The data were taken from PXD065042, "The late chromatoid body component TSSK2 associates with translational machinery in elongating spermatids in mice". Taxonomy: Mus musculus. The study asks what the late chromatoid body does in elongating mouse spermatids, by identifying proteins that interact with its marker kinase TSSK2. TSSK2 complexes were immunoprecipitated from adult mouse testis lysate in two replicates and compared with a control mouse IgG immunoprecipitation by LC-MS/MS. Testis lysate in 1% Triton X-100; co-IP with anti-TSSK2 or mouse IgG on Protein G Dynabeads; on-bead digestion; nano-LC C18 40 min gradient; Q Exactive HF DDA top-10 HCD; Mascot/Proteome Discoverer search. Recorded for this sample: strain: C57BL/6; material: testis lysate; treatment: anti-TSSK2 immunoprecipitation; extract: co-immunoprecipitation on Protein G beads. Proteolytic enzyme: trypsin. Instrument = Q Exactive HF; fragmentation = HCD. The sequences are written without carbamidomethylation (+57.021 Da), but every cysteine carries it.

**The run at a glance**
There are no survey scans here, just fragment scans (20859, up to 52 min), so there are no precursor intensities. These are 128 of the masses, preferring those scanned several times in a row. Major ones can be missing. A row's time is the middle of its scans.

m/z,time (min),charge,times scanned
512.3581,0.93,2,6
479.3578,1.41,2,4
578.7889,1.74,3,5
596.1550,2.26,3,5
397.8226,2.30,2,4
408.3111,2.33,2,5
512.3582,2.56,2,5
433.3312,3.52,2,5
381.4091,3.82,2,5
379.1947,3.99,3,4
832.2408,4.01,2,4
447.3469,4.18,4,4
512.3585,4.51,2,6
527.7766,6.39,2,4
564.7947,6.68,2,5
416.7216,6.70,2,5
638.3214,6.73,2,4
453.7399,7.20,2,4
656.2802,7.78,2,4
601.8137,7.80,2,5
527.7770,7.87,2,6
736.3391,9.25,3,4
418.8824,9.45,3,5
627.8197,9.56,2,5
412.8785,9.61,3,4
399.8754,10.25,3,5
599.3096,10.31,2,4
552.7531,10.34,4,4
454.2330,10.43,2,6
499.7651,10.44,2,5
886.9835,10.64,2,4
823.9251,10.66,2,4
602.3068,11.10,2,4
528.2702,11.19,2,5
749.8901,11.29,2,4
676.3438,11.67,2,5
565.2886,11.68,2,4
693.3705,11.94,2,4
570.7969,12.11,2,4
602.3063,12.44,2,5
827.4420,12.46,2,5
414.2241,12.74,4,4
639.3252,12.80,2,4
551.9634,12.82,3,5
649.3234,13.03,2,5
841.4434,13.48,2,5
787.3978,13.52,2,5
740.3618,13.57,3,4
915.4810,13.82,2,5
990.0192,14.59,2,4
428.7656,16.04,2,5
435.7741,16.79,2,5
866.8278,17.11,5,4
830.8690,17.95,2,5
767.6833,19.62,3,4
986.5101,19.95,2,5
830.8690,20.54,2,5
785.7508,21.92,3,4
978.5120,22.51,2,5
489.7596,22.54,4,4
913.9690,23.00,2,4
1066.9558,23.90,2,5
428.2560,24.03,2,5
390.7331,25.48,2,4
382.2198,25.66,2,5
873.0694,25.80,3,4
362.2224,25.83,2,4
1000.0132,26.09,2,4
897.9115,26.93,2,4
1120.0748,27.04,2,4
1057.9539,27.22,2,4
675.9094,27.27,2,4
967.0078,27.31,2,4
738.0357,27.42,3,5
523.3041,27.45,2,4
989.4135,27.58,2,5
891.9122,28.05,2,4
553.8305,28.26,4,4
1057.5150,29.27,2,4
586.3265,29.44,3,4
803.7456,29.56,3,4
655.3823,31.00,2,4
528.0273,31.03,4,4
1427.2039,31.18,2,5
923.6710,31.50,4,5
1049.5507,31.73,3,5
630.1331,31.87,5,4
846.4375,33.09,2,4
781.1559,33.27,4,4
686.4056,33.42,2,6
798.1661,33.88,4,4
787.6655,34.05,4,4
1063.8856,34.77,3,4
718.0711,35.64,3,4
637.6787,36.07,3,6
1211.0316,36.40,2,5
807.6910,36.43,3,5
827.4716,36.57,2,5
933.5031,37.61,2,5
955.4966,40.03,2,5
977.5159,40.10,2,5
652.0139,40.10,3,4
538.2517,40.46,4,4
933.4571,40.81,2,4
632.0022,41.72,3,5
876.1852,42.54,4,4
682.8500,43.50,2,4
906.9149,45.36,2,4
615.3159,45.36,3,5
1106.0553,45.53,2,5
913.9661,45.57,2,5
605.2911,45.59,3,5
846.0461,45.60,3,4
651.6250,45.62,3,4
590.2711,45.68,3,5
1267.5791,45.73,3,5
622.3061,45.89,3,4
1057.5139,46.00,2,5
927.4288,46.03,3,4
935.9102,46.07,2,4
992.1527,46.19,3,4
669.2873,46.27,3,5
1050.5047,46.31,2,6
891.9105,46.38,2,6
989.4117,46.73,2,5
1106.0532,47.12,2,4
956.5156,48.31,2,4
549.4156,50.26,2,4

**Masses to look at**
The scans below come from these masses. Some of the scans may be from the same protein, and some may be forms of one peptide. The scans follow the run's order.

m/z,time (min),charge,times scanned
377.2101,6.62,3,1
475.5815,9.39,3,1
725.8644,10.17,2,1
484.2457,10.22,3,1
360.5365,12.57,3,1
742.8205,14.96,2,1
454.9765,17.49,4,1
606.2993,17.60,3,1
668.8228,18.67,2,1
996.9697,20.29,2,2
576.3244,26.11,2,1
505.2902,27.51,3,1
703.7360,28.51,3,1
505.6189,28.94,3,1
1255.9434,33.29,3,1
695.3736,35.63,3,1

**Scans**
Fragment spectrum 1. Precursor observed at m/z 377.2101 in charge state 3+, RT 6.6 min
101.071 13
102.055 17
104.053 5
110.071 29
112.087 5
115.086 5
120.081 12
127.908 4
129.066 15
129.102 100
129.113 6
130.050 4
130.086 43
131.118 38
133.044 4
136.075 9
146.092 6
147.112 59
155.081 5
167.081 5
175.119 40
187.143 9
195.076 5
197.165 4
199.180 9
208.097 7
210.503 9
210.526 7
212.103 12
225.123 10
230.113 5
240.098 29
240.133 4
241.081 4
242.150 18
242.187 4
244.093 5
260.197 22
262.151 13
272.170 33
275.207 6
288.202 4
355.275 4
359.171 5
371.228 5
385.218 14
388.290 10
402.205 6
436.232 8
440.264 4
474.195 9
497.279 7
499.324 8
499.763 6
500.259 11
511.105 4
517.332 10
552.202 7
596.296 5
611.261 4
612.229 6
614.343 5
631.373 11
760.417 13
Interpreted peaks:
* 147.112 = y1 +K
* 260.197 = y2 +L
* 388.290 = y3 +K
* 517.332 = y4 +E
* 631.373 = y5 +N
* 760.417 = y6 +E
* 242.150 = b2 +LQ
* 129.102 = y1-H2O
* 130.086 = y1-NH3
* 242.187 = y2-H2O
* 499.324 = y4-H2O
* 614.343 = y5-NH3
* 436.232 = y7-NH3++
* 499.763 = y8-H2O++
* 500.259 = y8-NH3++
* 225.123 = b2-NH3
* 371.228 = internal EKL
* 101.071 = immonium Q
* 102.055 = immonium E
Proposed sequence: LQQENEKLK
Match confidence: 99%
Close rivals: -
Protein: Leucine zipper transcription factor-like protein 1 (Lztfl1, Q9JHQ5)

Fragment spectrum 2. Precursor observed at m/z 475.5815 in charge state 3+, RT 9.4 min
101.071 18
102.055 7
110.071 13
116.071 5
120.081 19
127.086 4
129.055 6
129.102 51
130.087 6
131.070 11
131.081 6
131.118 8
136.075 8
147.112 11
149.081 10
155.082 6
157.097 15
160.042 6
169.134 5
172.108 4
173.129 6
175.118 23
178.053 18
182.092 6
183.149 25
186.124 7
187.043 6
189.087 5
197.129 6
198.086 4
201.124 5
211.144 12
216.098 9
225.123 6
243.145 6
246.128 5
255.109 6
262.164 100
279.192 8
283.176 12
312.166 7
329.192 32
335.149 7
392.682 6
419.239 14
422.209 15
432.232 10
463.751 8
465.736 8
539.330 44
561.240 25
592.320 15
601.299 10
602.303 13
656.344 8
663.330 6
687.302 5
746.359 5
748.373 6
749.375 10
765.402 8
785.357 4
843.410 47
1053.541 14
Interpreted peaks:
* 175.118 = y1 +R
* 335.149 = y2 +C
* 561.240 = y4 +PE
* 746.359 = y6 +GK
* 843.410 = y7 +P
* 422.209 = y7++
* 1053.541 = y9 +PL
* 663.330 = y12++ +GSQ
* 157.097 = b2 +VG
* 129.102 = a2
* 283.176 = internal PGK
* 101.071 = immonium Q
* 102.055 = immonium E
Proposed sequence: VGSQPLPGKPECR
Match confidence: 99%
Close rivals: -
Protein: Cancer-related nucleoside-triphosphatase homolog (Ntpcr, Q9CQA9)

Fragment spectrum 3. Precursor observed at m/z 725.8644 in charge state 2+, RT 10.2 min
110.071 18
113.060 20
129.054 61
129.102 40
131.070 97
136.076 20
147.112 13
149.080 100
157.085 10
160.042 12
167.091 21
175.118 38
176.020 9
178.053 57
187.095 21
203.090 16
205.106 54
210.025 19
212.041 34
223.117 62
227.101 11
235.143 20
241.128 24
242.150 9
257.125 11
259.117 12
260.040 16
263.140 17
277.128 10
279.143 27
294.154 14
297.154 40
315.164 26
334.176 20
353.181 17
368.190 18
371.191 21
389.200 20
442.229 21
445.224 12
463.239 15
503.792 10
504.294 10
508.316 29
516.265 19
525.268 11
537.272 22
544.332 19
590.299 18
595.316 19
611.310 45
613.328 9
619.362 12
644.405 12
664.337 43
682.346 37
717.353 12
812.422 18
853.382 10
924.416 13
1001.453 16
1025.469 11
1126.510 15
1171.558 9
Interpreted peaks:
* 175.118 = y1 +R
* 544.332 = y4 +RNV
* 263.140 = b2 +YV
* 334.176 = b3 +A
* 1001.453 = y8-NH3
* 1171.558 = y10-NH3
* 235.143 = a2
* 717.353 = parent-NH3++
* 136.076 = immonium Y
Proposed sequence: YVAVACQDRNVR
Match confidence: 90%
Close rivals: -
Protein: WD repeat-containing protein 62 (Wdr62, Q3U3T8)

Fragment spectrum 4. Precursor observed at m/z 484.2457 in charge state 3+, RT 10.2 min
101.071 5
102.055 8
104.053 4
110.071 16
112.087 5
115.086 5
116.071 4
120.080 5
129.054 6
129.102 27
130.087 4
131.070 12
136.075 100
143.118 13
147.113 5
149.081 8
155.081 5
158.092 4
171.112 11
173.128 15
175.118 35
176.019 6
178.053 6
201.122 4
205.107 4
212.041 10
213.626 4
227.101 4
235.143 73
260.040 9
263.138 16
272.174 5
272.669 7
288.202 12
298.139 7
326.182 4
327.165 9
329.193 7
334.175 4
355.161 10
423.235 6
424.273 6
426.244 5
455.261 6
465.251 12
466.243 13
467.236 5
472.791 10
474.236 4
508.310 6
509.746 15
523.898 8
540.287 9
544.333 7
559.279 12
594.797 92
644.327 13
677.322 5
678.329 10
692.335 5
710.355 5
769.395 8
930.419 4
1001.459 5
Same neutral mass as scan 3, at another charge and at about the same time. Recurring here: scan 3's b2, b3, y1 and y4.
Interpreted peaks:
* 175.118 = y1 +R
* 544.333 = y4 +RNV
* 272.669 = y4++
* 509.746 = y8++
* 559.279 = y9++ +V
* 594.797 = y10++ +A
* 644.327 = y11++ +V
* 263.138 = b2 +YV
* 334.175 = b3 +A
* 158.092 = y1-NH3
* 930.419 = y7-NH3
* 1001.459 = y8-NH3
* 235.143 = a2
* 143.118 = internal VA-CO
* 171.112 = internal VA
* 101.071 = immonium Q
* 112.087 = immonium R-NH3
* 136.075 = immonium Y
Proposed sequence: YVAVACQDRNVR
Match confidence: 99%
Close rivals: -
Protein: WD repeat-containing protein 62 (Wdr62, Q3U3T8)

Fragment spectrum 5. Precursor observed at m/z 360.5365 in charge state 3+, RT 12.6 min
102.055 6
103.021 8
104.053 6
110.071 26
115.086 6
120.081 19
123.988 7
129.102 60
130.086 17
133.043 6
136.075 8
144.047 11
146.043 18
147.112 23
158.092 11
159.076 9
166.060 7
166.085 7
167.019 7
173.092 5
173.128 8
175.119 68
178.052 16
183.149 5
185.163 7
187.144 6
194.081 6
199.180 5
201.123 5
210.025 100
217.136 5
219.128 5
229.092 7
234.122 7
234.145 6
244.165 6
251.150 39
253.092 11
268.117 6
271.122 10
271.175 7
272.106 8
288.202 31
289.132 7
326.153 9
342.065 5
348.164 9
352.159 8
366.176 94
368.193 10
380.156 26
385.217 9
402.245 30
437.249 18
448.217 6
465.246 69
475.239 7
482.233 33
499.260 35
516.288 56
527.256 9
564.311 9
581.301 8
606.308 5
Interpreted peaks:
* 175.119 = y1 +R
* 288.202 = y2 +L
* 402.245 = y3 +N
* 516.288 = y4 +N
* 251.150 = b2 +LH
* 366.176 = b3 +D
* 465.246 = b4 +V
* 564.311 = b5 +V
* 158.092 = y1-NH3
* 271.175 = y2-NH3
* 385.217 = y3-NH3
* 499.260 = y4-NH3
* 348.164 = b3-H2O
* 437.249 = a4
* 229.092 = internal NN
* 253.092 = internal HD
* 352.159 = internal HDV
* 110.071 = immonium H
Proposed sequence: LHDVVNNLR
Match confidence: 99%
Close rivals: -
Protein: Dynein regulatory complex protein 1 (Drc1, Q3USS3)

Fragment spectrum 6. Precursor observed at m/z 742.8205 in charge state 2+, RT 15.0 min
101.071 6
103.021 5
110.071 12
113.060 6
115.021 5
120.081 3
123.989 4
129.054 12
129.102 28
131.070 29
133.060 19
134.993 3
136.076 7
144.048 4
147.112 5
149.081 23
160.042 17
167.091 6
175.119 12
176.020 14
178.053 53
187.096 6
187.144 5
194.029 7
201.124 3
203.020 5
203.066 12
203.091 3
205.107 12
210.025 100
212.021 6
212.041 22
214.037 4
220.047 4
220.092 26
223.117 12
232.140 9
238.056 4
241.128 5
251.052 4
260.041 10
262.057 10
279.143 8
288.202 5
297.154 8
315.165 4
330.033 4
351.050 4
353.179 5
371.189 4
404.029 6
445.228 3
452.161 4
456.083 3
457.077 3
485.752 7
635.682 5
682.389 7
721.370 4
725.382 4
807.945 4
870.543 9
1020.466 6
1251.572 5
Interpreted peaks:
* 133.060 = y1 +N
* 220.092 = y2 +S
* 203.066 = y2-NH3
* 315.165 = y3-H2O
* 101.071 = immonium Q
* 136.076 = immonium Y
Proposed sequence: LAQCYQEGDSLSN
Match confidence: 60%
Close rivals: -
Protein: Protein misato homolog 1 (Msto1, Q2YDW2), if the peptide is right

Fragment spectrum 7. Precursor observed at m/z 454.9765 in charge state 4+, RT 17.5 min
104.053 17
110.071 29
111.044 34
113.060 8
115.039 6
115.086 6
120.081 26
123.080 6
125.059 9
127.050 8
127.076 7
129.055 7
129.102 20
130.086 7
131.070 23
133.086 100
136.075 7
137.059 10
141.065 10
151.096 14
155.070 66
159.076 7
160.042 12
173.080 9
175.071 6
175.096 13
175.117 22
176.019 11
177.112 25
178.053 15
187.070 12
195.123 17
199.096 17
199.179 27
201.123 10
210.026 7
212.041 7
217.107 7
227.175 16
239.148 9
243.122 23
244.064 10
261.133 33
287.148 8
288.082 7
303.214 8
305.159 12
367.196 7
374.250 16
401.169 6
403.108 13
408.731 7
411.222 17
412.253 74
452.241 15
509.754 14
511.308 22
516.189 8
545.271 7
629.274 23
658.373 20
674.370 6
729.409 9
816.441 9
Interpreted peaks:
* 175.117 = y1 +R
* 303.214 = y2 +K
* 374.250 = y3 +A
* 511.308 = y4 +H
* 658.373 = y5 +F
* 729.409 = y6 +A
* 816.441 = y7 +S
* 408.731 = y7++
* 452.241 = y8++ +S
* 509.754 = y9++ +D
* 545.271 = y10++ +A
* 227.175 = b2 +LL
* 629.274 = b6
* 199.179 = a2
* 288.082 = internal GDD
* 403.108 = internal GDDD
* 110.071 = immonium H
* 120.081 = immonium F
Proposed sequence: LLGDDDVADSSAFHAKR
Match confidence: 99%
Close rivals: -
Protein: WD repeat-containing protein 62 (Wdr62, Q3U3T8)

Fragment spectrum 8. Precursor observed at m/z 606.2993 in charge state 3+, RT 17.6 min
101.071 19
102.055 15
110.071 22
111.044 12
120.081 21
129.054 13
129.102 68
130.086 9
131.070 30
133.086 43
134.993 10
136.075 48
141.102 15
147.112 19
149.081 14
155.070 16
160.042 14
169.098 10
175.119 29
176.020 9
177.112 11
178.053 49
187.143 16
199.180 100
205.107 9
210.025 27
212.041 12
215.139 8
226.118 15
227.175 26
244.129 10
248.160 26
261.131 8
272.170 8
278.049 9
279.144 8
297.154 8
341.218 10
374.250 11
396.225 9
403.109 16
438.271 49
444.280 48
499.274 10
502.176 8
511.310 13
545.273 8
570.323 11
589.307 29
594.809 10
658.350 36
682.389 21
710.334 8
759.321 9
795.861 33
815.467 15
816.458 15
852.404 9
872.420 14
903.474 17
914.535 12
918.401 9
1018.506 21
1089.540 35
Same neutral mass as scan 7, in a different charge state and at about the same time. Recurring here: that scan's b2, y1, y3, y4 and y10++.
Interpreted peaks:
* 175.119 = y1 +R
* 374.250 = y3 +AK
* 511.310 = y4 +H
* 903.474 = y8
* 1018.506 = y9 +D
* 1089.540 = y10 +A
* 545.273 = y10++
* 594.809 = y11++ +V
* 795.861 = y15++
* 852.404 = y16++ +L
* 227.175 = b2 +LL
* 710.334 = b7-H2O
* 199.180 = a2
* 403.109 = internal GDDD
* 110.071 = immonium H
* 120.081 = immonium F
Proposed sequence: LLGDDDVADSSAFHAKR
Match confidence: 99%
Close rivals: -
Protein: WD repeat-containing protein 62 (Wdr62, Q3U3T8)

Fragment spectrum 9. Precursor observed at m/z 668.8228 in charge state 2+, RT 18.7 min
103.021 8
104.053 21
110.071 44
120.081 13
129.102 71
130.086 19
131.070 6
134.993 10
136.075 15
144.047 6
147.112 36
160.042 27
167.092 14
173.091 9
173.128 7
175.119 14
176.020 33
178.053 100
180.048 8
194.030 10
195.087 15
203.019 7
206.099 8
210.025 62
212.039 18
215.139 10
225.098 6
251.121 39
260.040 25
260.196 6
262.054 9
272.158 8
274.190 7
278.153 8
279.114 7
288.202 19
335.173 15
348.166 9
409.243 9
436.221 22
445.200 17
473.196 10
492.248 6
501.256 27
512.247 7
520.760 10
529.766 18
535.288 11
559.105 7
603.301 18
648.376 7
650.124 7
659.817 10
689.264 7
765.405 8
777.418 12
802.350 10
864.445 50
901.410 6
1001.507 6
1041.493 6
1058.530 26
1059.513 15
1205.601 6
Interpreted peaks:
* 147.112 = y1 +K
* 278.153 = y2 +M
* 335.173 = y3 +G
* 436.221 = y4 +T
* 535.288 = y5 +V
* 648.376 = y6 +I
* 777.418 = y7 +E
* 864.445 = y8 +S
* 1001.507 = y9 +H
* 501.256 = y9++
* 1058.530 = y10 +G
* 529.766 = y10++
* 1205.601 = y11 +F
* 603.301 = y11++
* 279.114 = b2 +MF
* 473.196 = b4 +GH
* 689.264 = b6 +SE
* 802.350 = b7 +I
* 901.410 = b8 +V
* 129.102 = y1-H2O
* 130.086 = y1-NH3
* 492.248 = y9-H2O++
* 520.760 = y10-H2O++
* 1041.493 = b10-H2O
* 251.121 = a2
* 445.200 = a4
* 659.817 = parent-H2O++
* 167.092 = internal GH-CO
* 195.087 = internal GH
* 225.098 = internal HS
* 104.053 = immonium M
* 110.071 = immonium H
* 120.081 = immonium F
Proposed sequence: MFGHSEIVTGMK
Match confidence: 99%
Close rivals: -
Protein: WD repeat-containing protein 62 (Wdr62, Q3U3T8) (or a close relative)

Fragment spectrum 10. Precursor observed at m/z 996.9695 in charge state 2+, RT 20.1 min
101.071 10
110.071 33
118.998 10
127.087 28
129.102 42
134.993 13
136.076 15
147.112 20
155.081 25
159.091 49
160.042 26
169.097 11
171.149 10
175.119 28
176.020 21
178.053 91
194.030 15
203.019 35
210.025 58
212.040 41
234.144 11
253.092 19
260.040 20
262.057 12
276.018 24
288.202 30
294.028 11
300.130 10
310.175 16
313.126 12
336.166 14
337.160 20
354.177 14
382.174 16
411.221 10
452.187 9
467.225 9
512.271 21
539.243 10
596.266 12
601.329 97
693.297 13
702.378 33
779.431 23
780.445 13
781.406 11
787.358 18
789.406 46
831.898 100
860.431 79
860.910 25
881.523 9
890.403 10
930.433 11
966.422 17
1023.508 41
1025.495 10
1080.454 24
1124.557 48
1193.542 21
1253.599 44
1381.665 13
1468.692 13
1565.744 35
Interpreted peaks:
* 175.119 = y1 +R
* 288.202 = y2 +I
* 601.329 = y5 +PSE
* 702.378 = y6 +T
* 789.406 = y7 +S
* 1023.508 = y9 +YA
* 1124.557 = y10 +T
* 1253.599 = y11 +E
* 1381.665 = y12 +Q
* 1468.692 = y13 +S
* 1565.744 = y14 +P
* 831.898 = y15++ +P
* 313.126 = b3-H2O
* 127.087 = internal GP-CO
* 155.081 = internal GP
* 539.243 = internal PPSQE
* 101.071 = immonium Q
* 136.076 = immonium Y
* 159.091 = immonium W
Proposed sequence: WSGPPSQETYASTPSEIR
Match confidence: 99%
Close rivals: -
Protein: WD repeat-containing protein 62 (Wdr62, Q3U3T8)

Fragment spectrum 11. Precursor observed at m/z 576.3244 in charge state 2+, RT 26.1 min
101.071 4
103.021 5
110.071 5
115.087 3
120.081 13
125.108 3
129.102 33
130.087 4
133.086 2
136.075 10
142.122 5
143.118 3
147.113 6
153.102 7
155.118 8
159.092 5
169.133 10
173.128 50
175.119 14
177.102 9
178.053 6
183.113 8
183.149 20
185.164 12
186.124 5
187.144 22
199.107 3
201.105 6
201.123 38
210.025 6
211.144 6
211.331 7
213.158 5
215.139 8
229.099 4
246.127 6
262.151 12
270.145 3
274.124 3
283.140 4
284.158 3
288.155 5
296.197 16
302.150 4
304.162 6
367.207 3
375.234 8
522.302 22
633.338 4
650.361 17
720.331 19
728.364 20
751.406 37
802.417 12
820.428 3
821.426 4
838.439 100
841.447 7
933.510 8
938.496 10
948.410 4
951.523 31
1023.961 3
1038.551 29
Interpreted peaks:
* 175.119 = y1 +R
* 262.151 = y2 +S
* 375.234 = y3 +L
* 522.302 = y4 +F
* 650.361 = y5 +Q
* 751.406 = y6 +T
* 838.439 = y7 +S
* 951.523 = y8 +I
* 1038.551 = y9 +S
* 201.123 = b2 +LS
* 633.338 = y5-NH3
* 367.207 = y6-H2O++
* 820.428 = y7-H2O
* 933.510 = y8-H2O
* 183.113 = b2-H2O
* 296.197 = b3-H2O
* 173.128 = a2
* 270.145 = internal SIS-H2O
* 288.155 = internal SIS
* 101.071 = immonium Q
* 120.081 = immonium F
Proposed sequence: LSISTQFLSR
Match confidence: 99%
Close rivals: -
Protein: WD repeat-containing protein 62 (Wdr62, Q3U3T8)

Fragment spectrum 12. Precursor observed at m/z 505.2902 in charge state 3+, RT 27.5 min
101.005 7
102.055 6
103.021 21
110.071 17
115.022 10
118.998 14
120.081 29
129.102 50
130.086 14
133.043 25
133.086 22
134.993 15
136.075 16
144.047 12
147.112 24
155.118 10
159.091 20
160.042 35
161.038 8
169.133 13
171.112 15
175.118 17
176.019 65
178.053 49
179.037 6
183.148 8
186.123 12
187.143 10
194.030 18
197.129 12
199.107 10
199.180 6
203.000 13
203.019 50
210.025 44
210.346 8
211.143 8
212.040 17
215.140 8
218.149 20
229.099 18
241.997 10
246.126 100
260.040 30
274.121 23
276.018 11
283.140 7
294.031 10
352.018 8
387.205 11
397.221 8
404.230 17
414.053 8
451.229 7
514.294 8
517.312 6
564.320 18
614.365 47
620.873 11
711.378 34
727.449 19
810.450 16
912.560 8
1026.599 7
Interpreted peaks:
* 147.112 = y1 +K
* 218.149 = y2 +A
* 404.230 = y3 +W
* 517.312 = y4 +L
* 614.365 = y5 +P
* 727.449 = y6 +L
* 912.560 = y8 +GK
* 1026.599 = y9 +N
* 620.873 = y11++ +LT
* 274.121 = b2 +CL
* 387.205 = b3 +L
* 129.102 = y1-H2O
* 130.086 = y1-NH3
* 133.043 = a1
* 246.126 = a2
* 397.221 = internal PLW
* 159.091 = immonium W
Proposed sequence: CLLTNGKLPLWAK
Match confidence: 99%
Close rivals: -
Protein: WD repeat-containing protein 62 (Wdr62, Q3U3T8)

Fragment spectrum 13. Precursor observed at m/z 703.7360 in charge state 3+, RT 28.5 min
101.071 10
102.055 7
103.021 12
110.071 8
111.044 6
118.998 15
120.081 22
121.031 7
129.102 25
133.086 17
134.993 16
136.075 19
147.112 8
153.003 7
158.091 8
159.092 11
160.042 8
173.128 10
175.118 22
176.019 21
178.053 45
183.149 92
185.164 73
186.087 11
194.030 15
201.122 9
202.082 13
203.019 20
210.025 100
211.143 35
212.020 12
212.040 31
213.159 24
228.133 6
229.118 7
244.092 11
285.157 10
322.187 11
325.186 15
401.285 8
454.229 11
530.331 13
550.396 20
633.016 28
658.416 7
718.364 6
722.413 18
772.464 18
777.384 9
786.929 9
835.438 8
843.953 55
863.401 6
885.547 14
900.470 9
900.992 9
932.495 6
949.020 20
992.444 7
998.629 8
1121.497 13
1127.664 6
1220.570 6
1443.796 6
Interpreted peaks:
* 175.118 = y1 +R
* 401.285 = y3 +IL
* 530.331 = y4 +E
* 658.416 = y5 +K
* 772.464 = y6 +N
* 885.547 = y7 +L
* 998.629 = y8 +L
* 1127.664 = y9 +E
* 1443.796 = y13
* 722.413 = y13++
* 786.929 = y14++ +E
* 843.953 = y15++ +N
* 949.020 = y17++ +PI
* 633.016 = y17+++
* 213.159 = b2 +LV
* 158.091 = y1-NH3
* 835.438 = y15-NH3++
* 185.164 = a2
* 244.092 = internal EGG
* 325.186 = internal PIN
* 454.229 = internal PINE
* 102.055 = immonium E
Proposed sequence: LVPINEGGTTELLNKEILR
Match confidence: 99%
Close rivals: -
Protein: Leucine zipper transcription factor-like protein 1 (Lztfl1, Q9JHQ5)

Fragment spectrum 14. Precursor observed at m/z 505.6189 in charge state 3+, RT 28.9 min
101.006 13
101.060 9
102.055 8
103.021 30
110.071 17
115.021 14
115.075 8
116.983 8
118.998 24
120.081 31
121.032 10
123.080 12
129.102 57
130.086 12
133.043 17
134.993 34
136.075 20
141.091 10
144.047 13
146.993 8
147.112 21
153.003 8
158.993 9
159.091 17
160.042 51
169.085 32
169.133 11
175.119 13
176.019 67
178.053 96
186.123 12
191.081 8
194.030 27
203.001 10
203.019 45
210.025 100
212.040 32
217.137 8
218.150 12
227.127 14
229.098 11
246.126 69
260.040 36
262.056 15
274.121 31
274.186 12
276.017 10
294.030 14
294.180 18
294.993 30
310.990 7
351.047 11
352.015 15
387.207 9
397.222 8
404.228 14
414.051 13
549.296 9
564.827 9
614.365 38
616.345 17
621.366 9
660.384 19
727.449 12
Compared with scan 12, the neutral mass is about 0.99 Da heavier. The peaks in common include that scan's b2, b3, y1, y2, y3, y5 and y6. Shifted by that mass, divided by the ion's charge: that scan's y11++ to 621.366.
Interpreted peaks:
* 147.112 = y1 +K
* 218.150 = y2 +A
* 404.228 = y3 +W
* 614.365 = y5 +PL
* 727.449 = y6 +L
* 564.827 = y10++
* 621.366 = y11++ +L
* 274.121 = b2 +CL
* 387.207 = b3 +L
* 129.102 = y1-H2O
* 130.086 = y1-NH3
* 133.043 = a1
* 246.126 = a2
* 159.091 = immonium W
Proposed sequence: CLLTN(deam)GKLPLWAK
Match confidence: 80%
Close rivals: -
Protein: WD repeat-containing protein 62 (Wdr62, Q3U3T8), if the peptide is right

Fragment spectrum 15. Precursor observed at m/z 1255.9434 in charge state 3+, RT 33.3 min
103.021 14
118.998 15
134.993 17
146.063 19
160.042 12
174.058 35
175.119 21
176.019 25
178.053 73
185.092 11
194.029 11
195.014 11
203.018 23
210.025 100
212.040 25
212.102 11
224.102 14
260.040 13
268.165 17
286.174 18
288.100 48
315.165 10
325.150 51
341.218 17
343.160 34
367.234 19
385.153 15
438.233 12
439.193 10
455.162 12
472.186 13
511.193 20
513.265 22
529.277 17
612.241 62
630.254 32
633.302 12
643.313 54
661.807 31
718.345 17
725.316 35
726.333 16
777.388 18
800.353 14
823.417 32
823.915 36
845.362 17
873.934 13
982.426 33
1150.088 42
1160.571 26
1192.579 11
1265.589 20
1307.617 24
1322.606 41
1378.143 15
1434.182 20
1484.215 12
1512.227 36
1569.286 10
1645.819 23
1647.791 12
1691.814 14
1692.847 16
Interpreted peaks:
* 175.119 = y1 +R
* 529.277 = y4 +PQE
* 643.313 = y5 +N
* 845.362 = y7 +SD
* 982.426 = y8 +H
* 1265.589 = y11 +PSV
* 633.302 = y11++
* 1322.606 = y12 +G
* 661.807 = y12++
* 718.345 = y13++ +L
* 1645.819 = y15 +PI
* 823.417 = y15++
* 873.934 = y16++ +T
* 1434.182 = y26++
* 1512.227 = y28++ +GV
* 1647.791 = y31++ +GTI
* 174.058 = b1 +(ac)-M
* 288.100 = b2 +N
* 385.153 = b3 +P
* 472.186 = b4 +S
* 630.254 = b6 +GT
* 800.353 = b8 +IG
* 455.162 = b4-NH3
* 511.193 = b5-H2O
* 612.241 = b6-H2O
* 725.316 = b7-H2O
* 146.063 = a1
* 185.092 = internal PS
* 212.102 = internal NP
* 268.165 = internal LGP
* 286.174 = internal LAT
* 343.160 = internal PSGT
* 439.193 = internal VHSD
* 513.265 = internal PSGTIG
* 823.915 = y15++ isotope
Proposed sequence: (ac)-MNPSGTIGVLEQNGEEHLATPILGPSVHSDNPQER
Match confidence: 99%
Close rivals: -
Protein: Dynein regulatory complex protein 1 (Drc1, Q3USS3)

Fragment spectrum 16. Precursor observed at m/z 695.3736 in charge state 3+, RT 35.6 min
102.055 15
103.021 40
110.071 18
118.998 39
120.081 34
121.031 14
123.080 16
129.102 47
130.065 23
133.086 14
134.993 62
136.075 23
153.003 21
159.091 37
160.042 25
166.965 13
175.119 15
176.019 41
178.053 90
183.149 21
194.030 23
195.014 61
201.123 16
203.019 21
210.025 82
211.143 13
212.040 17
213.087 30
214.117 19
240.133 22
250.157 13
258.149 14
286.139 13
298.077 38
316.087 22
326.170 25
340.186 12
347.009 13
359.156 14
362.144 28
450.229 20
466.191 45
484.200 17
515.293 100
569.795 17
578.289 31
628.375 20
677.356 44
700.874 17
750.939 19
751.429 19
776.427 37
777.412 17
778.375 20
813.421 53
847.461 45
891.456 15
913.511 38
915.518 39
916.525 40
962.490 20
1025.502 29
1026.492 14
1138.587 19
Interpreted peaks:
* 450.229 = y4
* 578.289 = y5 +Q
* 677.356 = y6 +V
* 776.427 = y7 +V
* 847.461 = y8 +A
* 813.421 = b7
* 1025.502 = b9 +PD
* 1138.587 = b10 +I
* 569.795 = b10++
* 102.055 = y1-H2O
Proposed sequence: DNRNSLLPDIVAVVQSSRT
Match confidence: 90%
Close rivals: -
Protein: Cancer-related nucleoside-triphosphatase homolog (Ntpcr, Q9CQA9)

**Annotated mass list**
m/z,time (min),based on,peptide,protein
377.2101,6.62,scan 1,LQQENEKLK,Lztfl1
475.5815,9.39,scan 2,VGSQPLPGKPECR,Ntpcr
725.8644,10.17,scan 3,YVAVACQDRNVR,Wdr62
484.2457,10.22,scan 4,YVAVACQDRNVR,Wdr62
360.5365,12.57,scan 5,LHDVVNNLR,Drc1
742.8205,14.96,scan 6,LAQCYQEGDSLSN (uncertain),"Msto1, if the peptide is right"
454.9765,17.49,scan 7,LLGDDDVADSSAFHAKR,Wdr62
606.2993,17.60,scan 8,LLGDDDVADSSAFHAKR,Wdr62
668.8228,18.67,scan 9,MFGHSEIVTGMK,Wdr62 (or a close relative)
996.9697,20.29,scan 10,WSGPPSQETYASTPSEIR,Wdr62
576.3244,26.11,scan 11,LSISTQFLSR,Wdr62
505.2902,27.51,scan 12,CLLTNGKLPLWAK,Wdr62
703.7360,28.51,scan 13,LVPINEGGTTELLNKEILR,Lztfl1
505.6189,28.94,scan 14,CLLTN(deam)GKLPLWAK (uncertain),"Wdr62, if the peptide is right"
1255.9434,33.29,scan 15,(ac)-MNPSGTIGVLEQNGEEHLATPILGPSVHSDNPQER,Drc1
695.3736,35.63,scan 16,DNRNSLLPDIVAVVQSSRT,Ntpcr

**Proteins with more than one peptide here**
- Scans 1 and 13: 2 peptides of Leucine zipper transcription factor-like protein 1 (Lztfl1, Q9JHQ5). These scans cover residues 138-165 of its 299 residues.
- Scans 2 and 16: 2 peptides of Cancer-related nucleoside-triphosphatase homolog (Ntpcr, Q9CQA9). These scans cover residues 65-77 and 172-190 of its 190 residues.
- Scans 3, 4, 7, 8, 9, 10, 11 and 12: 6 peptides of WD repeat-containing protein 62 (Wdr62, Q3U3T8). These scans cover residues 642-653, 711-722, 773-790, 826-838, 840-856 and 1116-1125 of its 1523 residues. 1 of the peptides could also come from a close relative. Scan 14 may belong here too.
- Scans 5 and 15: 2 peptides of Dynein regulatory complex protein 1 (Drc1, Q3USS3). These scans cover residues 1-35 and 344-352 of its 753 residues.